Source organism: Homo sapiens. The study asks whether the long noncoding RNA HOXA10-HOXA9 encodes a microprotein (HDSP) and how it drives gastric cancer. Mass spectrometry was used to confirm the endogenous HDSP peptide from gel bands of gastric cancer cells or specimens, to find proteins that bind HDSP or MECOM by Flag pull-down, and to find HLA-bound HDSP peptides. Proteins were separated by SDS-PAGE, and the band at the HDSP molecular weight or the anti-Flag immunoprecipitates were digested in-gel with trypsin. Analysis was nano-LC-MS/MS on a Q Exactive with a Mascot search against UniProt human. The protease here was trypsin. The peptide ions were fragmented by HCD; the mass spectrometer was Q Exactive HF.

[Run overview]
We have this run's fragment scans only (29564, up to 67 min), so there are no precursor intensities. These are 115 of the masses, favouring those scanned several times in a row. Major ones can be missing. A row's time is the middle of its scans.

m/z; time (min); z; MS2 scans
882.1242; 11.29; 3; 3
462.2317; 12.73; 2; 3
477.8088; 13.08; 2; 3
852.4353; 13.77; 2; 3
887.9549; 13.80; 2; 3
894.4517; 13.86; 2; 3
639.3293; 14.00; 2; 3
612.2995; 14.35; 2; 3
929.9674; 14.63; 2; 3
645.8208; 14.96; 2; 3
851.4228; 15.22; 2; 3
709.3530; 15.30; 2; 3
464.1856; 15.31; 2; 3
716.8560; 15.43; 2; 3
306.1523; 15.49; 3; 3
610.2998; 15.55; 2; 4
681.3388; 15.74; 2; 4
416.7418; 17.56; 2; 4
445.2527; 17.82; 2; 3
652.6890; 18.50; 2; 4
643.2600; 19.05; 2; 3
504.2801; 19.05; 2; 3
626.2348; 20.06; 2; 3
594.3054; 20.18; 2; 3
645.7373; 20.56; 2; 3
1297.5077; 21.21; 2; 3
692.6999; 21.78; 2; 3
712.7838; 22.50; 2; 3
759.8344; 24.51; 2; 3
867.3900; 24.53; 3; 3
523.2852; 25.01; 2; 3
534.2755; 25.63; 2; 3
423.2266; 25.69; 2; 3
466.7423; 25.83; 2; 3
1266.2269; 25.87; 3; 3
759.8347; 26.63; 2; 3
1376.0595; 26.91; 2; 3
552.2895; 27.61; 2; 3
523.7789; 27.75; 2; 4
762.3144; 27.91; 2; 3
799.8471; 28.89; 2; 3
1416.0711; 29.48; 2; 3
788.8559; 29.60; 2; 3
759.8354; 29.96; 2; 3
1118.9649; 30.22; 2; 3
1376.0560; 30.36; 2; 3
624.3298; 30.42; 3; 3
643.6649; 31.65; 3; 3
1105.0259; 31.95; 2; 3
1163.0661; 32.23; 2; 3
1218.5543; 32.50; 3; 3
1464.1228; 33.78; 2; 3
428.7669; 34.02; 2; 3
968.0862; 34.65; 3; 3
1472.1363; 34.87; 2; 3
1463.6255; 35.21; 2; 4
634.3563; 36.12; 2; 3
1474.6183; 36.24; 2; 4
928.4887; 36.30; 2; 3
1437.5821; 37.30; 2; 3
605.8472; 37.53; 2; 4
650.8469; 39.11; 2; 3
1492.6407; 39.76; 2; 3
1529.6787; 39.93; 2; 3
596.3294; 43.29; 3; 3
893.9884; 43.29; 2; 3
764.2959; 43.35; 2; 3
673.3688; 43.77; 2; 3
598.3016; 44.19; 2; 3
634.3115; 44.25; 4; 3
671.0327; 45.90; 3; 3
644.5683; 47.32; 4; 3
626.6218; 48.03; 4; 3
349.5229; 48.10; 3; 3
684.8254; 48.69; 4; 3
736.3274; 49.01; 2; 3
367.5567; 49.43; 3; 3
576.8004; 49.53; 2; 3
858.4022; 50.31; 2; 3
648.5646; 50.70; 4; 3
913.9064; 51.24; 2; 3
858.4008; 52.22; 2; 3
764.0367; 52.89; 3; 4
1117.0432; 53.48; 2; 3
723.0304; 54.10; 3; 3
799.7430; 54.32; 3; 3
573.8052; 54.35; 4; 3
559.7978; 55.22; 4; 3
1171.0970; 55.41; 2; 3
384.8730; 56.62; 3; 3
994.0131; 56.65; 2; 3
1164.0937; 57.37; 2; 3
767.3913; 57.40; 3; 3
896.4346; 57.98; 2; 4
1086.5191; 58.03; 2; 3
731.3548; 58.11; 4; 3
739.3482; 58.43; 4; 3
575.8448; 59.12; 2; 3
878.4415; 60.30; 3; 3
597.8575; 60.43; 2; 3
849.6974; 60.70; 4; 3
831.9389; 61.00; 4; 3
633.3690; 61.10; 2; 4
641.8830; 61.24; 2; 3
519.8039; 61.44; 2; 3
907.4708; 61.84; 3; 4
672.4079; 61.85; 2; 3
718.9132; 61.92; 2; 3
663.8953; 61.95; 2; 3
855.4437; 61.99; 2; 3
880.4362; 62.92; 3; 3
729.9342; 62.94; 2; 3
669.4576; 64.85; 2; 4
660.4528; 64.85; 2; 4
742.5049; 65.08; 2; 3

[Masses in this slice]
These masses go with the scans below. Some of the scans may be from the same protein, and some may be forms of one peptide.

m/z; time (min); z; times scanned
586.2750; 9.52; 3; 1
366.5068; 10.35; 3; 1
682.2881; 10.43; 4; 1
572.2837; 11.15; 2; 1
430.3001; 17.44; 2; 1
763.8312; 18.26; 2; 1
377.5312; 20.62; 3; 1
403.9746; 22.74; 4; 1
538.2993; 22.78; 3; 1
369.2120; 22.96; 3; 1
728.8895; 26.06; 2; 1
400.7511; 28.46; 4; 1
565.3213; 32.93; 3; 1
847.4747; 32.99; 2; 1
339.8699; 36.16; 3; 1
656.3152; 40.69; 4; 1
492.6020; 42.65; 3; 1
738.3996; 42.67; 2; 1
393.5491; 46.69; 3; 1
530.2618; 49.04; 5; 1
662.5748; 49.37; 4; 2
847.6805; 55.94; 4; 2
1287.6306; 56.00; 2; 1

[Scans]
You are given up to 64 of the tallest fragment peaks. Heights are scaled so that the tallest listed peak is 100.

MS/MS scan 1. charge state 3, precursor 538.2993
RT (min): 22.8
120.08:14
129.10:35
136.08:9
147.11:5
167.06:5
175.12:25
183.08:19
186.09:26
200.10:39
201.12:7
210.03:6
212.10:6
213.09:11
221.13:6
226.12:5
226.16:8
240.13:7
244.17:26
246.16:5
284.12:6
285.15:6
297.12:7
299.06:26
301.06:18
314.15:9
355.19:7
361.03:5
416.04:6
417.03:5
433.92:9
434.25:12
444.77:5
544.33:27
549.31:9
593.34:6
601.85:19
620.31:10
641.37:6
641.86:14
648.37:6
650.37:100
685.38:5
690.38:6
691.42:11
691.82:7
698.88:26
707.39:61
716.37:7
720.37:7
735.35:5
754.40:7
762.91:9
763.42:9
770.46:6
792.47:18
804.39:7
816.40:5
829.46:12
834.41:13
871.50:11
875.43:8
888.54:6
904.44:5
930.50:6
Ranked matches:
1. AQNPDAKTTELIRR, probable, 90%
Assignments:
120.08:14 ?
129.10:35 ?
136.08:9 ?
147.11:5 ?
167.06:5 ?
175.12:25 y1
183.08:19 b2-17
186.09:26 ?
200.10:39 b2
201.12:7 ?
210.03:6 ?
212.10:6 internal-NP
213.09:11 internal-PD
221.13:6 ?
226.12:5 ?
226.16:8 ?
240.13:7 ?
244.17:26 ?
246.16:5 ?
284.12:6 internal-PDA
285.15:6 ?
297.12:7 b3-17
299.06:26 ?
301.06:18 ?
314.15:9 b3
355.19:7 ?
361.03:5 ?
416.04:6 ?
417.03:5 ?
433.92:9 y11^3
434.25:12 y11^3+i
444.77:5 y7^2
544.33:27 y9^2
549.31:9 ?
593.34:6 y10-17^2
601.85:19 y10^2
620.31:10 ?
641.37:6 y11-18^2
641.86:14 y11-17^2
648.37:6 ?
650.37:100 y11^2
685.38:5 ?
690.38:6 ?
691.42:11 ?
691.82:7 ?
698.88:26 y12-17^2
707.39:61 y12^2
716.37:7 ?
720.37:7 ?
735.35:5 ?
754.40:7 ?
762.91:9 y13-17^2
763.42:9 y13-17^2+i
770.46:6 ?
792.47:18 ?
804.39:7 ?
816.40:5 ?
829.46:12 ?
834.41:13 ?
871.50:11 y7-17
875.43:8 ?
888.54:6 ?
904.44:5 ?
930.50:6 ?

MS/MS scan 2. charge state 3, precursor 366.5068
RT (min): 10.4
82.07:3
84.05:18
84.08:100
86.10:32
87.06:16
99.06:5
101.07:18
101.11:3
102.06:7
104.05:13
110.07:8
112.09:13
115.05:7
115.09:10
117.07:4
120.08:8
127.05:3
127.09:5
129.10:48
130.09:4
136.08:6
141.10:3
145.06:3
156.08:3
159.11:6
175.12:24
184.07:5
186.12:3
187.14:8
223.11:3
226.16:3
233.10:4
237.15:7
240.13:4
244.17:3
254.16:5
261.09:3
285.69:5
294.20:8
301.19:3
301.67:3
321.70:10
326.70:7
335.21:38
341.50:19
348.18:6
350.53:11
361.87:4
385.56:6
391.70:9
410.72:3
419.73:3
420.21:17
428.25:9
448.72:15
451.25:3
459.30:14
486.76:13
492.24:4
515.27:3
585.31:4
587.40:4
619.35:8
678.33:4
Ranked matches:
1. GGSGGSYGRGSR, confident, 99%
Assignments:
82.07:3 ?
84.05:18 ?
84.08:100 ?
86.10:32 ?
87.06:16 a2
99.06:5 ?
101.07:18 ?
101.11:3 ?
102.06:7 ?
104.05:13 ?
110.07:8 ?
112.09:13 imm(R-17)
115.05:7 b2
115.09:10 ?
117.07:4 ?
120.08:8 ?
127.05:3 ?
127.09:5 ?
129.10:48 ?
130.09:4 ?
136.08:6 imm(Y)
141.10:3 ?
145.06:3 ?
156.08:3 ?
159.11:6 ?
175.12:24 y1
184.07:5 b3-18
186.12:3 ?
187.14:8 ?
223.11:3 ?
226.16:3 ?
233.10:4 ?
237.15:7 ?
240.13:4 ?
244.17:3 ?
254.16:5 ?
261.09:3 ?
285.69:5 ?
294.20:8 ?
301.19:3 ?
301.67:3 ?
321.70:10 ?
326.70:7 ?
335.21:38 ?
341.50:19 ?
348.18:6 y6^2
350.53:11 ?
361.87:4 ?
385.56:6 ?
391.70:9 y7^2
410.72:3 ?
419.73:3 ?
420.21:17 y8^2
428.25:9 ?
448.72:15 y9^2
451.25:3 ?
459.30:14 ?
486.76:13 ?
492.24:4 y10^2
515.27:3 y5-17
585.31:4 ?
587.40:4 ?
619.35:8 ?
678.33:4 y6-17

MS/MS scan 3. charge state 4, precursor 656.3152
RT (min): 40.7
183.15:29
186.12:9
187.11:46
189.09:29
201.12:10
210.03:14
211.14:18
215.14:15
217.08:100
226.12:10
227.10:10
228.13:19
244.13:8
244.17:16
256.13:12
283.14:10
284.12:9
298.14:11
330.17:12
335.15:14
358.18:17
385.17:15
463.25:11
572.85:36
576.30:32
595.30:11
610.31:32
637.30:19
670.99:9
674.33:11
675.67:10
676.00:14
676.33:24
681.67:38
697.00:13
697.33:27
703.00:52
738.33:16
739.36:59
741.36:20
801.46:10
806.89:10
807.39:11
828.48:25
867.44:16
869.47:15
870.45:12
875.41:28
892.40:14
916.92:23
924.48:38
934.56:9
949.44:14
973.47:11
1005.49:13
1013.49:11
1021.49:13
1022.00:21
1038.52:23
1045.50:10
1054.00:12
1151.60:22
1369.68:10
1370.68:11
Ranked matches:
1. SVSELPIM[+15.9949]HQDW[+31.9898]LNGKEFKC[+57.0215]R, probable, 85%
Assignments:
183.15:29 internal-LP-28
186.12:9 internal-GK
187.11:46 b2
189.09:29 internal-SE-28
201.12:10 ?
210.03:14 ?
211.14:18 internal-LP
215.14:15 ?
217.08:100 internal-SE
226.12:10 ?
227.10:10 ?
228.13:19 internal-LN
244.13:8 ?
244.17:16 ?
256.13:12 b3-18
283.14:10 ?
284.12:9 ?
298.14:11 ?
330.17:12 internal-SEL
335.15:14 y2
358.18:17 ?
385.17:15 b4-18
463.25:11 y3
572.85:36 ?
576.30:32 y9^2
595.30:11 b6-18
610.31:32 y4
637.30:19 ?
670.99:9 ?
674.33:11 ?
675.67:10 ?
676.00:14 ?
676.33:24 y10-18^2
681.67:38 ?
697.00:13 ?
697.33:27 ?
703.00:52 y16^3
738.33:16 ?
739.36:59 y5
741.36:20 ?
801.46:10 ?
806.89:10 y12^2
807.39:11 y12^2+i
828.48:25 ?
867.44:16 y6
869.47:15 ?
870.45:12 ?
875.41:28 y13^2
892.40:14 ?
916.92:23 ?
924.48:38 y7
934.56:9 ?
949.44:14 ?
973.47:11 y15-64^2
1005.49:13 y15^2
1013.49:11 ?
1021.49:13 y8-17
1022.00:21 y16-64^2
1038.52:23 y8
1045.50:10 y16-17^2
1054.00:12 y16^2
1151.60:22 y9
1369.68:10 y10
1370.68:11 y10+i

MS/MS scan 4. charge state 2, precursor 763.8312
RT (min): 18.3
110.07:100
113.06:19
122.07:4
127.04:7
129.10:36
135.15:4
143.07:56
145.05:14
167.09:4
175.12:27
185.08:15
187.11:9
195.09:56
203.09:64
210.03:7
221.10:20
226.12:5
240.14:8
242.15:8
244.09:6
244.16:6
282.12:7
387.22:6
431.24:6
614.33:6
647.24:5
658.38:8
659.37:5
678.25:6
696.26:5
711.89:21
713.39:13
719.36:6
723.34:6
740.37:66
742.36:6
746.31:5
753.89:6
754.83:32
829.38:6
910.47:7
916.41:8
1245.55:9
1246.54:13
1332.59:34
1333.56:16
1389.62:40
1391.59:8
Ranked matches:
1. HGSGSGQSSSYGPYR, confident, 99%
Assignments:
110.07:100 imm(H)
113.06:19 ?
122.07:4 ?
127.04:7 ?
129.10:36 ?
135.15:4 ?
143.07:56 ?
145.05:14 ?
167.09:4 a2
175.12:27 y1
185.08:15 ?
187.11:9 ?
195.09:56 b2
203.09:64 ?
210.03:7 ?
221.10:20 ?
226.12:5 ?
240.14:8 ?
242.15:8 ?
244.09:6 ?
244.16:6 ?
282.12:7 b3
387.22:6 ?
431.24:6 ?
614.33:6 ?
647.24:5 ?
658.38:8 ?
659.37:5 ?
678.25:6 ?
696.26:5 ?
711.89:21 ?
713.39:13 ?
719.36:6 ?
723.34:6 ?
740.37:66 ?
742.36:6 y6
746.31:5 ?
753.89:6 ?
754.83:32 precursor-18^2
829.38:6 y7
910.47:7 ?
916.41:8 y8
1245.55:9 y12
1246.54:13 ?
1332.59:34 y13
1333.56:16 ?
1389.62:40 y14
1391.59:8 ?

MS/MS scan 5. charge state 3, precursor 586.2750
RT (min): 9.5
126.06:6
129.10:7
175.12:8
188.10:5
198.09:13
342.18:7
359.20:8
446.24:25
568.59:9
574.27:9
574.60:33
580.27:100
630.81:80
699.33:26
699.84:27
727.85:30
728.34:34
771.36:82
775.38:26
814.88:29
Ranked matches:
1. QSSGHGRQGSGSGQSPSR, confident, 99%
Assignments:
126.06:6 ?
129.10:7 ?
175.12:8 y1
188.10:5 a2
198.09:13 b2-18
342.18:7 y3-17
359.20:8 y3
446.24:25 y4
568.59:9 ?
574.27:9 ?
574.60:33 ?
580.27:100 precursor-18^3
630.81:80 y13^2
699.33:26 y14^2
699.84:27 y14^2+i
727.85:30 y15^2
728.34:34 ?
771.36:82 y16^2
775.38:26 y8
814.88:29 y17^2

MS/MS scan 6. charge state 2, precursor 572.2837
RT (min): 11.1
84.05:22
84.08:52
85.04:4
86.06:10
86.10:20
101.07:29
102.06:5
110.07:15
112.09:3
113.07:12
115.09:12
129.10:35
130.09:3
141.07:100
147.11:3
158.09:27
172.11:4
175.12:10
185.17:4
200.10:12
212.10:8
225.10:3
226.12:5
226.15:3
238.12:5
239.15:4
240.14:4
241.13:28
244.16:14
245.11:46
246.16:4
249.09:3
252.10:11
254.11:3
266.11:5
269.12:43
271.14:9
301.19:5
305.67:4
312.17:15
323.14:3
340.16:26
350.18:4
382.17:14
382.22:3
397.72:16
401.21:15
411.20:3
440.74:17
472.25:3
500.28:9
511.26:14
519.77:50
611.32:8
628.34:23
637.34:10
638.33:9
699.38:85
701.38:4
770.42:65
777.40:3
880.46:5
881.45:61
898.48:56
Ranked matches:
1. KEEEQVPER, likely, 70%
Assignments:
84.05:22 imm(E-18)
84.08:52 imm(K-17)
85.04:4 ?
86.06:10 ?
86.10:20 ?
101.07:29 imm(Q)
102.06:5 imm(E)
110.07:15 ?
112.09:3 imm(R-17)
113.07:12 ?
115.09:12 ?
129.10:35 ?
130.09:3 ?
141.07:100 ?
147.11:3 ?
158.09:27 y1-17
172.11:4 ?
175.12:10 y1
185.17:4 ?
200.10:12 ?
212.10:8 ?
225.10:3 ?
226.12:5 ?
226.15:3 ?
238.12:5 ?
239.15:4 ?
240.14:4 b2-18
241.13:28 ?
244.16:14 ?
245.11:46 ?
246.16:4 ?
249.09:3 ?
252.10:11 ?
254.11:3 ?
266.11:5 ?
269.12:43 ?
271.14:9 ?
301.19:5 ?
305.67:4 y5-18^2
312.17:15 ?
323.14:3 ?
340.16:26 ?
350.18:4 ?
382.17:14 ?
382.22:3 ?
397.72:16 ?
401.21:15 y3
411.20:3 ?
440.74:17 ?
472.25:3 ?
500.28:9 y4
511.26:14 ?
519.77:50 ?
611.32:8 y5-17
628.34:23 y5
637.34:10 ?
638.33:9 ?
699.38:85 ?
701.38:4 ?
770.42:65 ?
777.40:3 ?
880.46:5 ?
881.45:61 ?
898.48:56 ?

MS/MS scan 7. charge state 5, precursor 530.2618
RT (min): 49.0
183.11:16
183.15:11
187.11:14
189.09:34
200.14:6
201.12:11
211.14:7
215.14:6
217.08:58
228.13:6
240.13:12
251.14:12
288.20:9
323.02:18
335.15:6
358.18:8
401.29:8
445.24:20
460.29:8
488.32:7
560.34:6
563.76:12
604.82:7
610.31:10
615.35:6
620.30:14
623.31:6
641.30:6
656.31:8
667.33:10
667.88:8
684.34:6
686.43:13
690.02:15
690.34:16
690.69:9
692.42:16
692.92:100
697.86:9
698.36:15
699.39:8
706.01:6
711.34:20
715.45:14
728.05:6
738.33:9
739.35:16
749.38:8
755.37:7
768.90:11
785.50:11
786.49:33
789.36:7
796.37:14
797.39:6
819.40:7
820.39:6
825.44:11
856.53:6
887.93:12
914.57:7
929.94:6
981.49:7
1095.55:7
Relative to scan 3, this peptide measures about 25.04 Da heavier. Recurring here: that scan's b2, y2, y4 and y5. Shifted by that mass, divided by the ion's charge: scan 3's y12^2 to 819.40, y13^2 to 887.93, y16^3 to 711.34.
Ranked matches:
1. SVSELPIM[+15.9949]HQDWLNGK[+57.0215]EFKC[+57.0215]R, possible, 55%
2. SVSELPIM[+15.9949]HQDWLNGKEFK[+57.0215]C[+57.0215]R, unlikely, 10%
3. SVSELPIM[+15.9949]HQDWLNGKE[+57.0215]FKC[+57.0215]R, unlikely, 10%
The site of the modification is ambiguous.
Assignments under the best match:
183.11:16 ?
183.15:11 ?
187.11:14 b2
189.09:34 ?
200.14:6 ?
201.12:11 ?
211.14:7 ?
215.14:6 ?
217.08:58 ?
228.13:6 ?
240.13:12 ?
251.14:12 ?
288.20:9 ?
323.02:18 ?
335.15:6 y2
358.18:8 ?
401.29:8 ?
445.24:20 ?
460.29:8 ?
488.32:7 ?
560.34:6 ?
563.76:12 ?
604.82:7 y9^2
610.31:10 y4
615.35:6 ?
620.30:14 ?
623.31:6 ?
641.30:6 y14^3
656.31:8 ?
667.33:10 ?
667.88:8 ?
684.34:6 ?
686.43:13 ?
690.02:15 ?
690.34:16 ?
690.69:9 ?
692.42:16 ?
692.92:100 ?
697.86:9 y10^2
698.36:15 ?
699.39:8 ?
706.01:6 ?
711.34:20 y16^3
715.45:14 ?
728.05:6 ?
738.33:9 ?
739.35:16 y5
749.38:8 ?
755.37:7 y11^2
768.90:11 ?
785.50:11 ?
786.49:33 ?
789.36:7 ?
796.37:14 ?
797.39:6 ?
819.40:7 y12^2
820.39:6 ?
825.44:11 ?
856.53:6 ?
887.93:12 y13^2
914.57:7 ?
929.94:6 ?
981.49:7 y7
1095.55:7 y8

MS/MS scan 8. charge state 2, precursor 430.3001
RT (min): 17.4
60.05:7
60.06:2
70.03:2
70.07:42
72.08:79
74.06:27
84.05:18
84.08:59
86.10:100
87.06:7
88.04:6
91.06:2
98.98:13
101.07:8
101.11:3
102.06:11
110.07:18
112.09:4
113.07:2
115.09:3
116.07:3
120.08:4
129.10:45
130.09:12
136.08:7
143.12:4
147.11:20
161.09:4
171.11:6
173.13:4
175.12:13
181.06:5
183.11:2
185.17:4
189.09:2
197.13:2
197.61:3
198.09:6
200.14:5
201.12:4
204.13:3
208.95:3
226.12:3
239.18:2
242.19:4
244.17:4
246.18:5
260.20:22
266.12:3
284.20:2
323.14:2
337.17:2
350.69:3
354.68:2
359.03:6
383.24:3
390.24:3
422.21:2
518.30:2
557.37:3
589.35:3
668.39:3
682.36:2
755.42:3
Ranked matches: unassigned

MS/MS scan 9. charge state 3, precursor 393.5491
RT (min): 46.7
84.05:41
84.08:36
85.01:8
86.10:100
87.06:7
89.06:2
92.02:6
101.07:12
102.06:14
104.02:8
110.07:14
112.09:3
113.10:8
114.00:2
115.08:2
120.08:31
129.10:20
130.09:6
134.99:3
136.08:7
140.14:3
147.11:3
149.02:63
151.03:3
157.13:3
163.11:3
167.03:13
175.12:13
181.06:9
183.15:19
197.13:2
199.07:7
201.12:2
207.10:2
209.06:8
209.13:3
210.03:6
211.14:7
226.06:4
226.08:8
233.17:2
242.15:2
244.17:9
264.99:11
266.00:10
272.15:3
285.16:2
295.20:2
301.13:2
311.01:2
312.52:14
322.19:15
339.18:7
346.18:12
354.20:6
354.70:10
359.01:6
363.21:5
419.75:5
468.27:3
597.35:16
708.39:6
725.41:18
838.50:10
Ranked matches:
1. ENPLQFKFR, confident, 99%
Assignments:
84.05:41 imm(E-18)
84.08:36 imm(K-17)
85.01:8 ?
86.10:100 imm(L/I)
87.06:7 imm(N)
89.06:2 ?
92.02:6 ?
101.07:12 imm(Q)
102.06:14 a1
104.02:8 ?
110.07:14 ?
112.09:3 imm(R-17)
113.10:8 ?
114.00:2 ?
115.08:2 ?
120.08:31 imm(F)
129.10:20 ?
130.09:6 ?
134.99:3 ?
136.08:7 ?
140.14:3 ?
147.11:3 ?
149.02:63 ?
151.03:3 ?
157.13:3 ?
163.11:3 ?
167.03:13 ?
175.12:13 y1
181.06:9 ?
183.15:19 ?
197.13:2 ?
199.07:7 ?
201.12:2 ?
207.10:2 ?
209.06:8 ?
209.13:3 ?
210.03:6 ?
211.14:7 ?
226.06:4 ?
226.08:8 b2-18
233.17:2 ?
242.15:2 ?
244.17:9 ?
264.99:11 ?
266.00:10 ?
272.15:3 ?
285.16:2 ?
295.20:2 ?
301.13:2 ?
311.01:2 ?
312.52:14 y7^3
322.19:15 y2
339.18:7 ?
346.18:12 ?
354.20:6 ?
354.70:10 y5-17^2
359.01:6 ?
363.21:5 y5^2
419.75:5 y6^2
468.27:3 y7^2
597.35:16 y4
708.39:6 y5-17
725.41:18 y5
838.50:10 y6

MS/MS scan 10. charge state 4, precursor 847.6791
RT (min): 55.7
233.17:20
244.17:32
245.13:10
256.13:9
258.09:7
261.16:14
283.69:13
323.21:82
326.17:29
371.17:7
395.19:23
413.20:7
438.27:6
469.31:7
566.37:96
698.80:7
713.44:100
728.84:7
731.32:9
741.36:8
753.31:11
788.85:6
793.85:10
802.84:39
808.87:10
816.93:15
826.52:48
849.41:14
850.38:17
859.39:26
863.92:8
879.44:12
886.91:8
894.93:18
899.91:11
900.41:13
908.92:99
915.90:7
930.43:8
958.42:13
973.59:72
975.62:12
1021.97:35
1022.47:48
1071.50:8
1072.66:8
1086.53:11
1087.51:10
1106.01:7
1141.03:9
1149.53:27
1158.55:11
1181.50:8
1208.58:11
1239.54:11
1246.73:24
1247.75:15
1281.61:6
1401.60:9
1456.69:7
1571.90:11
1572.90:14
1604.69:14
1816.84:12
Ranked matches:
1. IVPRDC[+57.0215]GC[+57.0215]KPC[+57.0215]IC[+57.0215]TVPEVSSVFIFPPKPK, confident, 99%
Assignments:
233.17:20 internal-FI-28
244.17:32 y2
245.13:10 internal-FP
256.13:9 ?
258.09:7 internal-PC[+57.0215]
261.16:14 internal-FI
283.69:13 y5^2
323.21:82 internal-PPK
326.17:29 internal-VPE
371.17:7 internal-PC[+57.0215]I
395.19:23 b10^3
413.20:7 internal-PEVS
438.27:6 ?
469.31:7 y4
566.37:96 y5
698.80:7 ?
713.44:100 y6
728.84:7 b12^2
731.32:9 internal-PC[+57.0215]IC[+57.0215]TV
741.36:8 b6
753.31:11 ?
788.85:6 ?
793.85:10 ?
802.84:39 ?
808.87:10 b13^2
816.93:15 ?
826.52:48 y7
849.41:14 ?
850.38:17 b14-18^2
859.39:26 b14^2
863.92:8 ?
879.44:12 ?
886.91:8 ?
894.93:18 ?
899.91:11 b15-18^2
900.41:13 b15-17^2
908.92:99 b15^2
915.90:7 ?
930.43:8 a8
958.42:13 b8
973.59:72 y8
975.62:12 ?
1021.97:35 b17^2
1022.47:48 b17^2+i
1071.50:8 b18^2
1072.66:8 y9
1086.53:11 b9
1087.51:10 ?
1106.01:7 b19-18^2
1141.03:9 ?
1149.53:27 b20-18^2
1158.55:11 b20^2
1181.50:8 ?
1208.58:11 ?
1239.54:11 ?
1246.73:24 y11
1247.75:15 ?
1281.61:6 b22^2
1401.60:9 ?
1456.69:7 b12
1571.90:11 y14
1572.90:14 y14+i
1604.69:14 ?
1816.84:12 b15

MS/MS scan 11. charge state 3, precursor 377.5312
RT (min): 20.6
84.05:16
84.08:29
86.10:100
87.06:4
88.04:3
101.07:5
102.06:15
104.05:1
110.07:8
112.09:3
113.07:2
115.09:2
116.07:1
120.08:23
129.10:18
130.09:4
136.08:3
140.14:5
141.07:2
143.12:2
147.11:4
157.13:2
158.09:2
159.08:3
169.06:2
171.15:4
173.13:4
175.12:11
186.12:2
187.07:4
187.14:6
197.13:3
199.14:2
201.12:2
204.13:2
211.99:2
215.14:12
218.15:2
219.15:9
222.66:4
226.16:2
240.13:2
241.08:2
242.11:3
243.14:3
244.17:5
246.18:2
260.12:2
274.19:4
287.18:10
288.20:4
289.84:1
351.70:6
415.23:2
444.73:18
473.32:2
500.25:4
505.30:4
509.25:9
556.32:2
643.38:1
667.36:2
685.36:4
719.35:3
Ranked matches:
1. LEEGEERLR, confident, 99%
Assignments:
84.05:16 imm(E-18)
84.08:29 ?
86.10:100 imm(L/I)
87.06:4 ?
88.04:3 ?
101.07:5 ?
102.06:15 imm(E)
104.05:1 ?
110.07:8 ?
112.09:3 imm(R-17)
113.07:2 ?
115.09:2 ?
116.07:1 ?
120.08:23 ?
129.10:18 ?
130.09:4 ?
136.08:3 ?
140.14:5 ?
141.07:2 ?
143.12:2 ?
147.11:4 ?
157.13:2 ?
158.09:2 y1-17
159.08:3 internal-EG-28
169.06:2 internal-EG-18
171.15:4 ?
173.13:4 ?
175.12:11 y1
186.12:2 ?
187.07:4 internal-EG
187.14:6 ?
197.13:3 ?
199.14:2 ?
201.12:2 ?
204.13:2 ?
211.99:2 ?
215.14:12 a2
218.15:2 ?
219.15:9 ?
222.66:4 y3^2
226.16:2 ?
240.13:2 ?
241.08:2 ?
242.11:3 ?
243.14:3 b2
244.17:5 ?
246.18:2 ?
260.12:2 ?
274.19:4 ?
287.18:10 y4^2
288.20:4 y2
289.84:1 ?
351.70:6 y5^2
415.23:2 ?
444.73:18 y7^2
473.32:2 ?
500.25:4 y8-18^2
505.30:4 ?
509.25:9 y8^2
556.32:2 y4-17
643.38:1 ?
667.36:2 ?
685.36:4 y5-17
719.35:3 ?

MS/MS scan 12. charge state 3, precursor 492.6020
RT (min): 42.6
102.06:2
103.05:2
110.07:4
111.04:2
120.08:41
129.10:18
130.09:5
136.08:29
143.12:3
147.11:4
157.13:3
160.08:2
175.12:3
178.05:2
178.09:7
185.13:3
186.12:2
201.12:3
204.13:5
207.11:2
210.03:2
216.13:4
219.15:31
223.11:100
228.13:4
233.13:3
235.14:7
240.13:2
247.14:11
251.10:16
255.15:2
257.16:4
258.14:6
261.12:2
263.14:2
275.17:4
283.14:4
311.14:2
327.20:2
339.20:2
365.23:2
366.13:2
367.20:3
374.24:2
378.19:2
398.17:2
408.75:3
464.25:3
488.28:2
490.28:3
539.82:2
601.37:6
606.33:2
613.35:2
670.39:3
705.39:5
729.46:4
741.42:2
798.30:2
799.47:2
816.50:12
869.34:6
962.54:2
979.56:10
Ranked matches:
1. SYFVYSKLNVQK, confident, 99%
Assignments:
102.06:2 ?
103.05:2 ?
110.07:4 ?
111.04:2 ?
120.08:41 imm(F)
129.10:18 y1-18
130.09:5 y1-17
136.08:29 imm(Y)
143.12:3 ?
147.11:4 y1
157.13:3 ?
160.08:2 ?
175.12:3 ?
178.05:2 ?
178.09:7 ?
185.13:3 ?
186.12:2 ?
201.12:3 ?
204.13:5 ?
207.11:2 ?
210.03:2 ?
216.13:4 internal-SK
219.15:31 internal-FV-28
223.11:100 a2
228.13:4 internal-LN
233.13:3 ?
235.14:7 internal-VY-28
240.13:2 ?
247.14:11 internal-FV
251.10:16 b2
255.15:2 ?
257.16:4 y2-18
258.14:6 y2-17
261.12:2 ?
263.14:2 internal-VY
275.17:4 y2
283.14:4 internal-YF-28
311.14:2 internal-YF
327.20:2 internal-LNV
339.20:2 ?
365.23:2 y6^2
366.13:2 ?
367.20:3 ?
374.24:2 y3
378.19:2 ?
398.17:2 b3
408.75:3 y7^2
464.25:3 ?
488.28:2 y4
490.28:3 y8^2
539.82:2 y9^2
601.37:6 y5
606.33:2 ?
613.35:2 y10^2
670.39:3 ?
705.39:5 ?
729.46:4 y6
741.42:2 ?
798.30:2 ?
799.47:2 y7-17
816.50:12 y7
869.34:6 ?
962.54:2 y8-17
979.56:10 y8

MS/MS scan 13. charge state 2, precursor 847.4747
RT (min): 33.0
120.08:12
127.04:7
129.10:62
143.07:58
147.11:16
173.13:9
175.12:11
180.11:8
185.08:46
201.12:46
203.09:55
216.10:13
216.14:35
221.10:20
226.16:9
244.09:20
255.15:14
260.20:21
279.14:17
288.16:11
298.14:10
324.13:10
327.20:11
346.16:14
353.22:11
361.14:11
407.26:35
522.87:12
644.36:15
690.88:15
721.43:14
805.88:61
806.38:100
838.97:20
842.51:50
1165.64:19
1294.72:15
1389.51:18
Ranked matches:
1. LSISKDNSKSQVFLK, confident, 99%
Assignments:
120.08:12 imm(F)
127.04:7 ?
129.10:62 y1-18
143.07:58 ?
147.11:16 y1
173.13:9 a2
175.12:11 ?
180.11:8 ?
185.08:46 ?
201.12:46 b2
203.09:55 ?
216.10:13 ?
216.14:35 ?
221.10:20 ?
226.16:9 ?
244.09:20 ?
255.15:14 ?
260.20:21 y2
279.14:17 ?
288.16:11 internal-SIS
298.14:10 ?
324.13:10 ?
327.20:11 ?
346.16:14 ?
353.22:11 ?
361.14:11 ?
407.26:35 y3
522.87:12 ?
644.36:15 b6
690.88:15 y12^2
721.43:14 y6
805.88:61 ?
806.38:100 ?
838.97:20 precursor-17^2
842.51:50 ?
1165.64:19 ?
1294.72:15 ?
1389.51:18 ?

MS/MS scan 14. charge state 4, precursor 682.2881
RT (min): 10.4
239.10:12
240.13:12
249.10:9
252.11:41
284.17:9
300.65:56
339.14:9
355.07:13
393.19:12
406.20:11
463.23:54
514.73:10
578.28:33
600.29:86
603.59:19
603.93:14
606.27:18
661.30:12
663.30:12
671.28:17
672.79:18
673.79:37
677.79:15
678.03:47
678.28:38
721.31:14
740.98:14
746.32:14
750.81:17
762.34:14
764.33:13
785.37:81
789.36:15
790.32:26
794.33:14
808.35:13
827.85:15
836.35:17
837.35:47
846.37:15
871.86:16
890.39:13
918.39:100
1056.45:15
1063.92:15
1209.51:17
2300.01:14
Ranked matches:
1. SGQ[+0.9840]SSRGEQHGSSSGSSSSYGQHGSGSR, possible, 50%
2. SGQSSRGEQ[+0.9840]HGSSSGSSSSYGQHGSGSR, unlikely, 35%
The site of the modification is ambiguous.
Assignments under the best match:
239.10:12 ?
240.13:12 ?
249.10:9 ?
252.11:41 ?
284.17:9 ?
300.65:56 y6^2
339.14:9 internal-HGSG
355.07:13 ?
393.19:12 y8^2
406.20:11 y4
463.23:54 y5
514.73:10 ?
578.28:33 ?
600.29:86 y6
603.59:19 y19^3
603.93:14 ?
606.27:18 ?
661.30:12 b7
663.30:12 ?
671.28:17 ?
672.79:18 ?
673.79:37 ?
677.79:15 precursor-18^4
678.03:47 precursor-17^4
678.28:38 b14-18^2
721.31:14 ?
740.98:14 ?
746.32:14 ?
750.81:17 b16-17^2
762.34:14 a8
764.33:13 y16^2
785.37:81 y8
789.36:15 y24^3
790.32:26 b8
794.33:14 b17-17^2
808.35:13 ?
827.85:15 y18-17^2
836.35:17 y18^2
837.35:47 b18-18^2
846.37:15 ?
871.86:16 ?
890.39:13 a9
918.39:100 b9
1056.45:15 ?
1063.92:15 b22^2
1209.51:17 y12
2300.01:14 ?

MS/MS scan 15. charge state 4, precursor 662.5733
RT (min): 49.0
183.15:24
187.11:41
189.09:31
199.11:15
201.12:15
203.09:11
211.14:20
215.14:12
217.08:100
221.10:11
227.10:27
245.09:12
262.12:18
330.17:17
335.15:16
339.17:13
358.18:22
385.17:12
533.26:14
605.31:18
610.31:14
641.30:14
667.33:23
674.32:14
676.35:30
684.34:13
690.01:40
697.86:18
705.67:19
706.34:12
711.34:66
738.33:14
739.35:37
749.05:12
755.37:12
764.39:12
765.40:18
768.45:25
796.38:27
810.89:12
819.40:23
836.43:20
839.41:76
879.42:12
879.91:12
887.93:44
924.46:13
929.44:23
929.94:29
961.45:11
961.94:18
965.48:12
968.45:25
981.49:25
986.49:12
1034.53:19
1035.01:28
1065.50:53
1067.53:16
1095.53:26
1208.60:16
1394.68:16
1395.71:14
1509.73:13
Ranked matches:
1. SVSELPIM[+15.9949]HQDWLNGK[+57.0215]EFKC[+57.0215]R, unlikely, 30%
2. SVSELPIM[+15.9949]HQDWLNGKEFK[+57.0215]C[+57.0215]R, unlikely, 30%
3. SVSELPIM[+15.9949]HQDWLNGKE[+57.0215]FKC[+57.0215]R, unlikely, 10%
The site of the modification is ambiguous.
Assignments under the best match:
183.15:24 ?
187.11:41 b2
189.09:31 ?
199.11:15 ?
201.12:15 ?
203.09:11 ?
211.14:20 ?
215.14:12 ?
217.08:100 ?
221.10:11 ?
227.10:27 ?
245.09:12 ?
262.12:18 ?
330.17:17 internal-SEL
335.15:16 y2
339.17:13 ?
358.18:22 internal-PIM[+15.9949]
385.17:12 b4-18
533.26:14 ?
605.31:18 ?
610.31:14 y4
641.30:14 y14^3
667.33:23 ?
674.32:14 ?
676.35:30 ?
684.34:13 ?
690.01:40 ?
697.86:18 y10^2
705.67:19 ?
706.34:12 ?
711.34:66 y16^3
738.33:14 internal-PIM[+15.9949]HQD
739.35:37 y5
749.05:12 y17^3
755.37:12 y11^2
764.39:12 ?
765.40:18 ?
768.45:25 ?
796.38:27 ?
810.89:12 y12-17^2
819.40:23 y12^2
836.43:20 ?
839.41:76 ?
879.42:12 y13-17^2
879.91:12 ?
887.93:44 y13^2
924.46:13 y6
929.44:23 y14-64^2
929.94:29 y14-64^2+i
961.45:11 y14^2
961.94:18 ?
965.48:12 ?
968.45:25 ?
981.49:25 y7
986.49:12 ?
1034.53:19 ?
1035.01:28 ?
1065.50:53 ?
1067.53:16 ?
1095.53:26 y8
1208.60:16 y9
1394.68:16 y10
1395.71:14 ?
1509.73:13 y11

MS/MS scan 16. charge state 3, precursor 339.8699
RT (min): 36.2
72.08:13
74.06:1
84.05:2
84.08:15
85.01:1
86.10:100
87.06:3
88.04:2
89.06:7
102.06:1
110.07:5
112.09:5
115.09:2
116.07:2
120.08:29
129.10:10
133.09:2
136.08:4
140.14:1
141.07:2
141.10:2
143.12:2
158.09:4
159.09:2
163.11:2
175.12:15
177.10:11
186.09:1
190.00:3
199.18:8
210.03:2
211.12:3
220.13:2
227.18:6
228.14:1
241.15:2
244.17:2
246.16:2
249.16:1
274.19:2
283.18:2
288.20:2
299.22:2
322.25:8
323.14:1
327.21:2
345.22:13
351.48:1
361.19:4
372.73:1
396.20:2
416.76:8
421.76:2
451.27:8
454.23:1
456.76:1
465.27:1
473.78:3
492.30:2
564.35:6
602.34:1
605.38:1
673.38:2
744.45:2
Ranked matches:
1. ANARLFGIR, confident, 99%
Assignments:
72.08:13 ?
74.06:1 ?
84.05:2 ?
84.08:15 ?
85.01:1 ?
86.10:100 imm(L/I)
87.06:3 imm(N)
88.04:2 ?
89.06:7 ?
102.06:1 ?
110.07:5 ?
112.09:5 imm(R-17)
115.09:2 ?
116.07:2 ?
120.08:29 imm(F)
129.10:10 ?
133.09:2 ?
136.08:4 ?
140.14:1 ?
141.07:2 ?
141.10:2 ?
143.12:2 ?
158.09:4 a2
159.09:2 ?
163.11:2 ?
175.12:15 y1
177.10:11 ?
186.09:1 b2
190.00:3 ?
199.18:8 ?
210.03:2 ?
211.12:3 ?
220.13:2 ?
227.18:6 ?
228.14:1 internal-AR
241.15:2 ?
244.17:2 ?
246.16:2 ?
249.16:1 ?
274.19:2 ?
283.18:2 ?
288.20:2 y2
299.22:2 ?
322.25:8 ?
323.14:1 ?
327.21:2 y3-18
345.22:13 y3
351.48:1 ?
361.19:4 ?
372.73:1 y6-17^2
396.20:2 b4-17
416.76:8 y7^2
421.76:2 ?
451.27:8 ?
454.23:1 ?
456.76:1 ?
465.27:1 y8-17^2
473.78:3 y8^2
492.30:2 y4
564.35:6 ?
602.34:1 ?
605.38:1 y5
673.38:2 b6
744.45:2 y6-17

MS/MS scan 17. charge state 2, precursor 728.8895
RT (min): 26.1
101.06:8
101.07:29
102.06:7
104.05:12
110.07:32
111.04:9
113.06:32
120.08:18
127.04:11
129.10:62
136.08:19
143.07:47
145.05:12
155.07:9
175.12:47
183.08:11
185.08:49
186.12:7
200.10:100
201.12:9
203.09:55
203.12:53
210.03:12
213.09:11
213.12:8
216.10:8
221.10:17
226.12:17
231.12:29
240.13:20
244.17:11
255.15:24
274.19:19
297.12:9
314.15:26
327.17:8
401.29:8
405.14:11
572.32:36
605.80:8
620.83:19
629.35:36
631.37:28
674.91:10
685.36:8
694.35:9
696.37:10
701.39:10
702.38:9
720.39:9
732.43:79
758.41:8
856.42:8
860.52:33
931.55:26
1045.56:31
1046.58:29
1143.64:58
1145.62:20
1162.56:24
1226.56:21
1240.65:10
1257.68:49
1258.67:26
Relative to scan 1, the neutral mass is about 156.11 Da lighter. Recurring here: that scan's b2, b3 and y1. Moved by the same mass, divided by the ion's charge: that scan's y11^2 to 572.32 (y10^2 here), y12^2 to 629.35 (y11^2 here).
Ranked matches:
1. AQNPDAKTTELIR, confident, 99%
Assignments:
101.06:8 ?
101.07:29 imm(Q)
102.06:7 imm(E)
104.05:12 ?
110.07:32 ?
111.04:9 ?
113.06:32 ?
120.08:18 ?
127.04:11 ?
129.10:62 ?
136.08:19 ?
143.07:47 ?
145.05:12 ?
155.07:9 ?
175.12:47 y1
183.08:11 b2-17
185.08:49 ?
186.12:7 ?
200.10:100 b2
201.12:9 ?
203.09:55 ?
203.12:53 ?
210.03:12 ?
213.09:11 internal-PD
213.12:8 ?
216.10:8 ?
221.10:17 ?
226.12:17 ?
231.12:29 ?
240.13:20 ?
244.17:11 ?
255.15:24 ?
274.19:19 ?
297.12:9 b3-17
314.15:26 b3
327.17:8 ?
401.29:8 y3
405.14:11 ?
572.32:36 y10^2
605.80:8 ?
620.83:19 y11-17^2
629.35:36 y11^2
631.37:28 y5
674.91:10 ?
685.36:8 ?
694.35:9 ?
696.37:10 ?
701.39:10 ?
702.38:9 ?
720.39:9 ?
732.43:79 y6
758.41:8 ?
856.42:8 ?
860.52:33 y7
931.55:26 y8
1045.56:31 ?
1046.58:29 y9
1143.64:58 y10
1145.62:20 ?
1162.56:24 ?
1226.56:21 ?
1240.65:10 y11-17
1257.68:49 y11
1258.67:26 ?

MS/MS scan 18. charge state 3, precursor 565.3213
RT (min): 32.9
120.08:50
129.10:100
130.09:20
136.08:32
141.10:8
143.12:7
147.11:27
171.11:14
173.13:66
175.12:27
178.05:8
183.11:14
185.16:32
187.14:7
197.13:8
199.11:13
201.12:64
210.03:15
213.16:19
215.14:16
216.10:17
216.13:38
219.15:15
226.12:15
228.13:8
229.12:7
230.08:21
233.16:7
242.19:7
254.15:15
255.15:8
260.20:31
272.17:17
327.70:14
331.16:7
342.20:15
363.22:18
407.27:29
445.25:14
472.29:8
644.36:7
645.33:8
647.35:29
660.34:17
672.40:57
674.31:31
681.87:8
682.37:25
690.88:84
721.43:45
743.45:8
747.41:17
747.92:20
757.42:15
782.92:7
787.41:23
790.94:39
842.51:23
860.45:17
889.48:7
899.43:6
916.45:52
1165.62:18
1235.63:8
The same neutral mass as scan 13, in a different charge state and at about the same time. Recurring here: that scan's b2, b6, y1, y2, y3, y6 and y12^2.
Ranked matches:
1. LSISKDNSKSQVFLK, confident, 99%
Assignments:
120.08:50 imm(F)
129.10:100 y1-18
130.09:20 y1-17
136.08:32 ?
141.10:8 ?
143.12:7 ?
147.11:27 y1
171.11:14 ?
173.13:66 a2
175.12:27 ?
178.05:8 ?
183.11:14 b2-18
185.16:32 ?
187.14:7 ?
197.13:8 ?
199.11:13 ?
201.12:64 b2
210.03:15 ?
213.16:19 ?
215.14:16 ?
216.10:17 internal-SQ
216.13:38 internal-SK
219.15:15 ?
226.12:15 ?
228.13:8 internal-QV
229.12:7 ?
230.08:21 ?
233.16:7 ?
242.19:7 y2-18
254.15:15 ?
255.15:8 ?
260.20:31 y2
272.17:17 ?
327.70:14 ?
331.16:7 internal-SKD
342.20:15 ?
363.22:18 ?
407.27:29 y3
445.25:14 ?
472.29:8 ?
644.36:7 b6
645.33:8 ?
647.35:29 y11^2
660.34:17 ?
672.40:57 ?
674.31:31 ?
681.87:8 y12-18^2
682.37:25 y12-17^2
690.88:84 y12^2
721.43:45 y6
743.45:8 ?
747.41:17 y13^2
747.92:20 y13^2+i
757.42:15 ?
782.92:7 ?
787.41:23 ?
790.94:39 y14^2
842.51:23 ?
860.45:17 ?
889.48:7 ?
899.43:6 ?
916.45:52 ?
1165.62:18 y10
1235.63:8 ?

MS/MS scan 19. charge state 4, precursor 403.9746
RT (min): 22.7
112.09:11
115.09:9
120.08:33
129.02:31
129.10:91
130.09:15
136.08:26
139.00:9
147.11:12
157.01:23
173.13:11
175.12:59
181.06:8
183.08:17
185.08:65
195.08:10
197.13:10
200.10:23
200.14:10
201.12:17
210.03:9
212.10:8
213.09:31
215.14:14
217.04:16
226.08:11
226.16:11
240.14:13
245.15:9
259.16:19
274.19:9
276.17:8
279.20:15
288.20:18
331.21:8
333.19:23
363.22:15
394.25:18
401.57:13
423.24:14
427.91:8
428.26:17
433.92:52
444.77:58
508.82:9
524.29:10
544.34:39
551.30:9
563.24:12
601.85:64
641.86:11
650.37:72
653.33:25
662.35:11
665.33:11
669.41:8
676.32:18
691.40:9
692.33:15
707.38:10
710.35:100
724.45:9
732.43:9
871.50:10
The same neutral mass as scan 1, in a different charge state and at about the same time. Shared peaks include that scan's b2, y1, y7^2, y9^2, y10^2, y11^2 and y11^3.
Ranked matches:
1. AQNPDAKTTELIRR, confident, 99%
Assignments:
112.09:11 imm(R-17)
115.09:9 ?
120.08:33 ?
129.02:31 ?
129.10:91 ?
130.09:15 ?
136.08:26 ?
139.00:9 ?
147.11:12 ?
157.01:23 ?
173.13:11 ?
175.12:59 y1
181.06:8 ?
183.08:17 b2-17
185.08:65 ?
195.08:10 ?
197.13:10 ?
200.10:23 b2
200.14:10 ?
201.12:17 ?
210.03:9 ?
212.10:8 ?
213.09:31 ?
215.14:14 ?
217.04:16 ?
226.08:11 ?
226.16:11 ?
240.14:13 ?
245.15:9 ?
259.16:19 ?
274.19:9 ?
276.17:8 ?
279.20:15 y4^2
288.20:18 ?
331.21:8 ?
333.19:23 ?
363.22:15 y9^3
394.25:18 ?
401.57:13 y10^3
423.24:14 ?
427.91:8 ?
428.26:17 ?
433.92:52 y11^3
444.77:58 y7^2
508.82:9 y8^2
524.29:10 ?
544.34:39 y9^2
551.30:9 ?
563.24:12 ?
601.85:64 y10^2
641.86:11 y11-17^2
650.37:72 y11^2
653.33:25 ?
662.35:11 ?
665.33:11 ?
669.41:8 y5-17
676.32:18 ?
691.40:9 ?
692.33:15 ?
707.38:10 ?
710.35:100 ?
724.45:9 ?
732.43:9 ?
871.50:10 y7-17

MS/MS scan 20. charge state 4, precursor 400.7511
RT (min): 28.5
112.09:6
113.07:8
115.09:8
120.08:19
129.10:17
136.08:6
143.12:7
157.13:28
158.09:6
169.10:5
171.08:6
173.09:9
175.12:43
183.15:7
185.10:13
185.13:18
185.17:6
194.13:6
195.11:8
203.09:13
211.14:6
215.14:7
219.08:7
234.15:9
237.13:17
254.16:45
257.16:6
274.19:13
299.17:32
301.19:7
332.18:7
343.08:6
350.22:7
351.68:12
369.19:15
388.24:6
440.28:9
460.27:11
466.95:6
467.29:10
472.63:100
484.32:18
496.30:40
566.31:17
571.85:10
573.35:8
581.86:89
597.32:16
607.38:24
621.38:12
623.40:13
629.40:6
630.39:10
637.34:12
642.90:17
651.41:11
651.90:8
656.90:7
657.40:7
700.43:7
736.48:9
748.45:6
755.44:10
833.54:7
Ranked matches:
1. IAPRPASGPIRPIVR, probable, 95%
Assignments:
112.09:6 imm(R-17)
113.07:8 ?
115.09:8 ?
120.08:19 ?
129.10:17 ?
136.08:6 ?
143.12:7 ?
157.13:28 a2
158.09:6 y1-17
169.10:5 internal-AP
171.08:6 ?
173.09:9 ?
175.12:43 y1
183.15:7 internal-PI-28
185.10:13 ?
185.13:18 b2
185.17:6 ?
194.13:6 ?
195.11:8 ?
203.09:13 ?
211.14:6 internal-PI
215.14:7 ?
219.08:7 ?
234.15:9 ?
237.13:17 ?
254.16:45 internal-PR
257.16:6 y2-17
274.19:13 y2
299.17:32 ?
301.19:7 ?
332.18:7 ?
343.08:6 ?
350.22:7 ?
351.68:12 ?
369.19:15 ?
388.24:6 y11^3
440.28:9 y12^3
460.27:11 ?
466.95:6 ?
467.29:10 ?
472.63:100 y13^3
484.32:18 y4
496.30:40 y14^3
566.31:17 internal-PRPASG
571.85:10 ?
573.35:8 ?
581.86:89 y11^2
597.32:16 ?
607.38:24 ?
621.38:12 ?
623.40:13 y5-17
629.40:6 ?
630.39:10 ?
637.34:12 ?
642.90:17 ?
651.41:11 ?
651.90:8 ?
656.90:7 ?
657.40:7 ?
700.43:7 ?
736.48:9 y6-17
748.45:6 ?
755.44:10 ?
833.54:7 y7-17

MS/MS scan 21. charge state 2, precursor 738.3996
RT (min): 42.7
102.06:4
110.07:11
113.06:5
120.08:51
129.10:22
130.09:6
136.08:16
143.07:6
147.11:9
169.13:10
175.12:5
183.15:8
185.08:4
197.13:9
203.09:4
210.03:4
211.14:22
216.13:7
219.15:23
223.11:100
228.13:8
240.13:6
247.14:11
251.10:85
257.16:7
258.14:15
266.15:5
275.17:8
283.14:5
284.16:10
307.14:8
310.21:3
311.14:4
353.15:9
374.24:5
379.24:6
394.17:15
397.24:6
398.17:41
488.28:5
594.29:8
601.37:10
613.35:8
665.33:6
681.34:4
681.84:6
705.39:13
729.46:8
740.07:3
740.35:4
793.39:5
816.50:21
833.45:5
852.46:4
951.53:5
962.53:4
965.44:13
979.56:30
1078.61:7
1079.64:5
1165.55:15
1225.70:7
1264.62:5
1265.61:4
The same neutral mass as scan 12, in a different charge state and at about the same time. The peaks in common include scan 12's y2, y3, y4, y5, y6, y7, y8 and y10^2.
Ranked matches:
1. SYFVYSKLNVQK, confident, 99%
Assignments:
102.06:4 ?
110.07:11 ?
113.06:5 ?
120.08:51 imm(F)
129.10:22 y1-18
130.09:6 y1-17
136.08:16 imm(Y)
143.07:6 ?
147.11:9 y1
169.13:10 ?
175.12:5 ?
183.15:8 ?
185.08:4 ?
197.13:9 ?
203.09:4 ?
210.03:4 ?
211.14:22 ?
216.13:7 internal-SK
219.15:23 internal-FV-28
223.11:100 a2
228.13:8 internal-LN
240.13:6 ?
247.14:11 internal-FV
251.10:85 b2
257.16:7 y2-18
258.14:15 y2-17
266.15:5 ?
275.17:8 y2
283.14:5 internal-YF-28
284.16:10 ?
307.14:8 ?
310.21:3 ?
311.14:4 internal-YF
353.15:9 ?
374.24:5 y3
379.24:6 ?
394.17:15 ?
397.24:6 ?
398.17:41 b3
488.28:5 y4
594.29:8 ?
601.37:10 y5
613.35:8 y10^2
665.33:6 ?
681.34:4 ?
681.84:6 ?
705.39:13 ?
729.46:8 y6
740.07:3 ?
740.35:4 ?
793.39:5 ?
816.50:21 y7
833.45:5 ?
852.46:4 ?
951.53:5 ?
962.53:4 y8-17
965.44:13 ?
979.56:30 y8
1078.61:7 ?
1079.64:5 ?
1165.55:15 ?
1225.70:7 y10
1264.62:5 ?
1265.61:4 ?

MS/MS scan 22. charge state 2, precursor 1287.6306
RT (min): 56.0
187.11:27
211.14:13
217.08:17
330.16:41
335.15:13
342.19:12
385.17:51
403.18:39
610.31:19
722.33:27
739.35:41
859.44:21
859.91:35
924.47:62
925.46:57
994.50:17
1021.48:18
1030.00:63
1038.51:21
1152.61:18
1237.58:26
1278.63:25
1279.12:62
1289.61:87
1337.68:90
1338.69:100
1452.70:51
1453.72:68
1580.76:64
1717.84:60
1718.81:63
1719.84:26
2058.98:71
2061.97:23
Against scan 3, the neutral mass is about 47.99 Da lighter. The peaks in common include scan 3's b2, y2, y4, y5, y7 and y8. Moved by the same mass, divided by the ion's charge: scan 3's y16^2 to 1030.00.
Ranked matches:
1. SVSELPIMHQDWLNGKEFKC[+57.0215]R, confident, 99%
Assignments:
187.11:27 b2
211.14:13 internal-LP
217.08:17 internal-SE
330.16:41 internal-SEL
335.15:13 y2
342.19:12 internal-PIM
385.17:51 b4-18
403.18:39 b4
610.31:19 y4
722.33:27 y5-17
739.35:41 y5
859.44:21 ?
859.91:35 ?
924.47:62 y7
925.46:57 ?
994.50:17 b9
1021.48:18 y8-17
1030.00:63 y16^2
1038.51:21 y8
1152.61:18 ?
1237.58:26 b11
1278.63:25 precursor-18^2
1279.12:62 precursor-17^2
1289.61:87 ?
1337.68:90 y10
1338.69:100 y10+i
1452.70:51 y11
1453.72:68 ?
1580.76:64 y12
1717.84:60 y13
1718.81:63 ?
1719.84:26 ?
2058.98:71 y16
2061.97:23 ?

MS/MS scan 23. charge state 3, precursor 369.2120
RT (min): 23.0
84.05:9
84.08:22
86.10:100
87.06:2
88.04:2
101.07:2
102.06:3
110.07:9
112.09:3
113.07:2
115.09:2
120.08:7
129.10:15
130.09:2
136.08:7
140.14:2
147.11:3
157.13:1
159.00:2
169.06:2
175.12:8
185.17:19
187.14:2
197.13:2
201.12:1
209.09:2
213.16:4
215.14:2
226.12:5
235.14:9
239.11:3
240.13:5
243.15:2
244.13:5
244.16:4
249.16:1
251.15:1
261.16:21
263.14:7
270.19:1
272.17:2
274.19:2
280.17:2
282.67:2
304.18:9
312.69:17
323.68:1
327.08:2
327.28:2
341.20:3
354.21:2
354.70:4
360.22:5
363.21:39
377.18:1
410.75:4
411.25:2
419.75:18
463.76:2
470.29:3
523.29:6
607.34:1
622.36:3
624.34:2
Ranked matches:
1. [-17.0265]-QGVLTHGRVR, confident, 99%
Assignments:
84.05:9 a1
84.08:22 ?
86.10:100 imm(L/I)
87.06:2 ?
88.04:2 ?
101.07:2 imm(Q)
102.06:3 ?
110.07:9 imm(H)
112.09:3 imm(R-17)
113.07:2 ?
115.09:2 ?
120.08:7 ?
129.10:15 ?
130.09:2 ?
136.08:7 ?
140.14:2 ?
147.11:3 ?
157.13:1 ?
159.00:2 ?
169.06:2 b2
175.12:8 y1
185.17:19 internal-VL-28
187.14:2 internal-LT-28
197.13:2 internal-LT-18
201.12:1 ?
209.09:2 ?
213.16:4 internal-VL
215.14:2 internal-LT
226.12:5 ?
235.14:9 ?
239.11:3 internal-TH
240.13:5 a3
243.15:2 ?
244.13:5 ?
244.16:4 y4^2
249.16:1 ?
251.15:1 ?
261.16:21 ?
263.14:7 ?
270.19:1 ?
272.17:2 ?
274.19:2 y2
280.17:2 y7^3
282.67:2 ?
304.18:9 y5-17^2
312.69:17 y5^2
323.68:1 ?
327.08:2 ?
327.28:2 ?
341.20:3 ?
354.21:2 y6-18^2
354.70:4 y6-17^2
360.22:5 ?
363.21:39 y6^2
377.18:1 ?
410.75:4 y7-18^2
411.25:2 ?
419.75:18 y7^2
463.76:2 ?
470.29:3 y4-17
523.29:6 ?
607.34:1 y5-17
622.36:3 ?
624.34:2 ?

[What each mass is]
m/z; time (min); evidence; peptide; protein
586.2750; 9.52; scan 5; QSSGHGRQGSGSGQSPSR; HRNR
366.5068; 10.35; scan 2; GGSGGSYGRGSR; KRT9 (or a close relative)
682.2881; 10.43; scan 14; SGQ[+0.9840]SSRGEQHGSSSGSSSSYGQHGSGSR (site uncertain); HRNR
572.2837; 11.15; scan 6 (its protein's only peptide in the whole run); KEEEQVPER (uncertain); DNAH1, if the peptide is right (rests on one peptide)
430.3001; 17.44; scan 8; unassigned; -
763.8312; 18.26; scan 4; HGSGSGQSSSYGPYR; HRNR
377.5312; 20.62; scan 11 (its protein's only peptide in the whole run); LEEGEERLR; DAB2IP (rests on one peptide)
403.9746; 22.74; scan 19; AQNPDAKTTELIRR; TFAM
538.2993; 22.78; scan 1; AQNPDAKTTELIRR; TFAM
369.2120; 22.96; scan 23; [-17.0265]-QGVLTHGRVR; RPS6
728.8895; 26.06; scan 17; AQNPDAKTTELIR; TFAM
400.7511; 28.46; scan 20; IAPRPASGPIRPIVR; RPL13
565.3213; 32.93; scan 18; LSISKDNSKSQVFLK; -
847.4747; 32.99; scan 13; LSISKDNSKSQVFLK; -
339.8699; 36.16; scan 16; ANARLFGIR; RPL13
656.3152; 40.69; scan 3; SVSELPIM[+15.9949]HQDW[+31.9898]LNGKEFKC[+57.0215]R; -
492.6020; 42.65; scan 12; SYFVYSKLNVQK; -
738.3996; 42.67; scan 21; SYFVYSKLNVQK; -
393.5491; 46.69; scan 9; ENPLQFKFR; EZR (or a close relative)
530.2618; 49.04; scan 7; SVSELPIM[+15.9949]HQDWLNGK[+57.0215]EFKC[+57.0215]R (uncertain); -
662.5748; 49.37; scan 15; SVSELPIM[+15.9949]HQDWLNGK[+57.0215]EFKC[+57.0215]R (only a guess); -
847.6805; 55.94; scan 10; IVPRDC[+57.0215]GC[+57.0215]KPC[+57.0215]IC[+57.0215]TVPEVSSVFIFPPKPK; -
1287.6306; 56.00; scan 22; SVSELPIMHQDWLNGKEFKC[+57.0215]R; -

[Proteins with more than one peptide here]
- Scans 1, 17 and 19: 2 peptides of Transcription factor A, mitochondrial (TFAM, Q00059). These scans cover residues 70-83 of its 246 residues.
- Scans 4, 5 and 14: 3 peptides of Hornerin (HRNR, Q86YZ3). These scans cover residues 1014-1028, 1698-1715 and 1904-1931 of its 2850 residues.
- Scans 16 and 20: 2 peptides of Large ribosomal subunit protein eL13 (RPL13, P26373). These scans cover residues 46-60 and 187-195 of its 211 residues.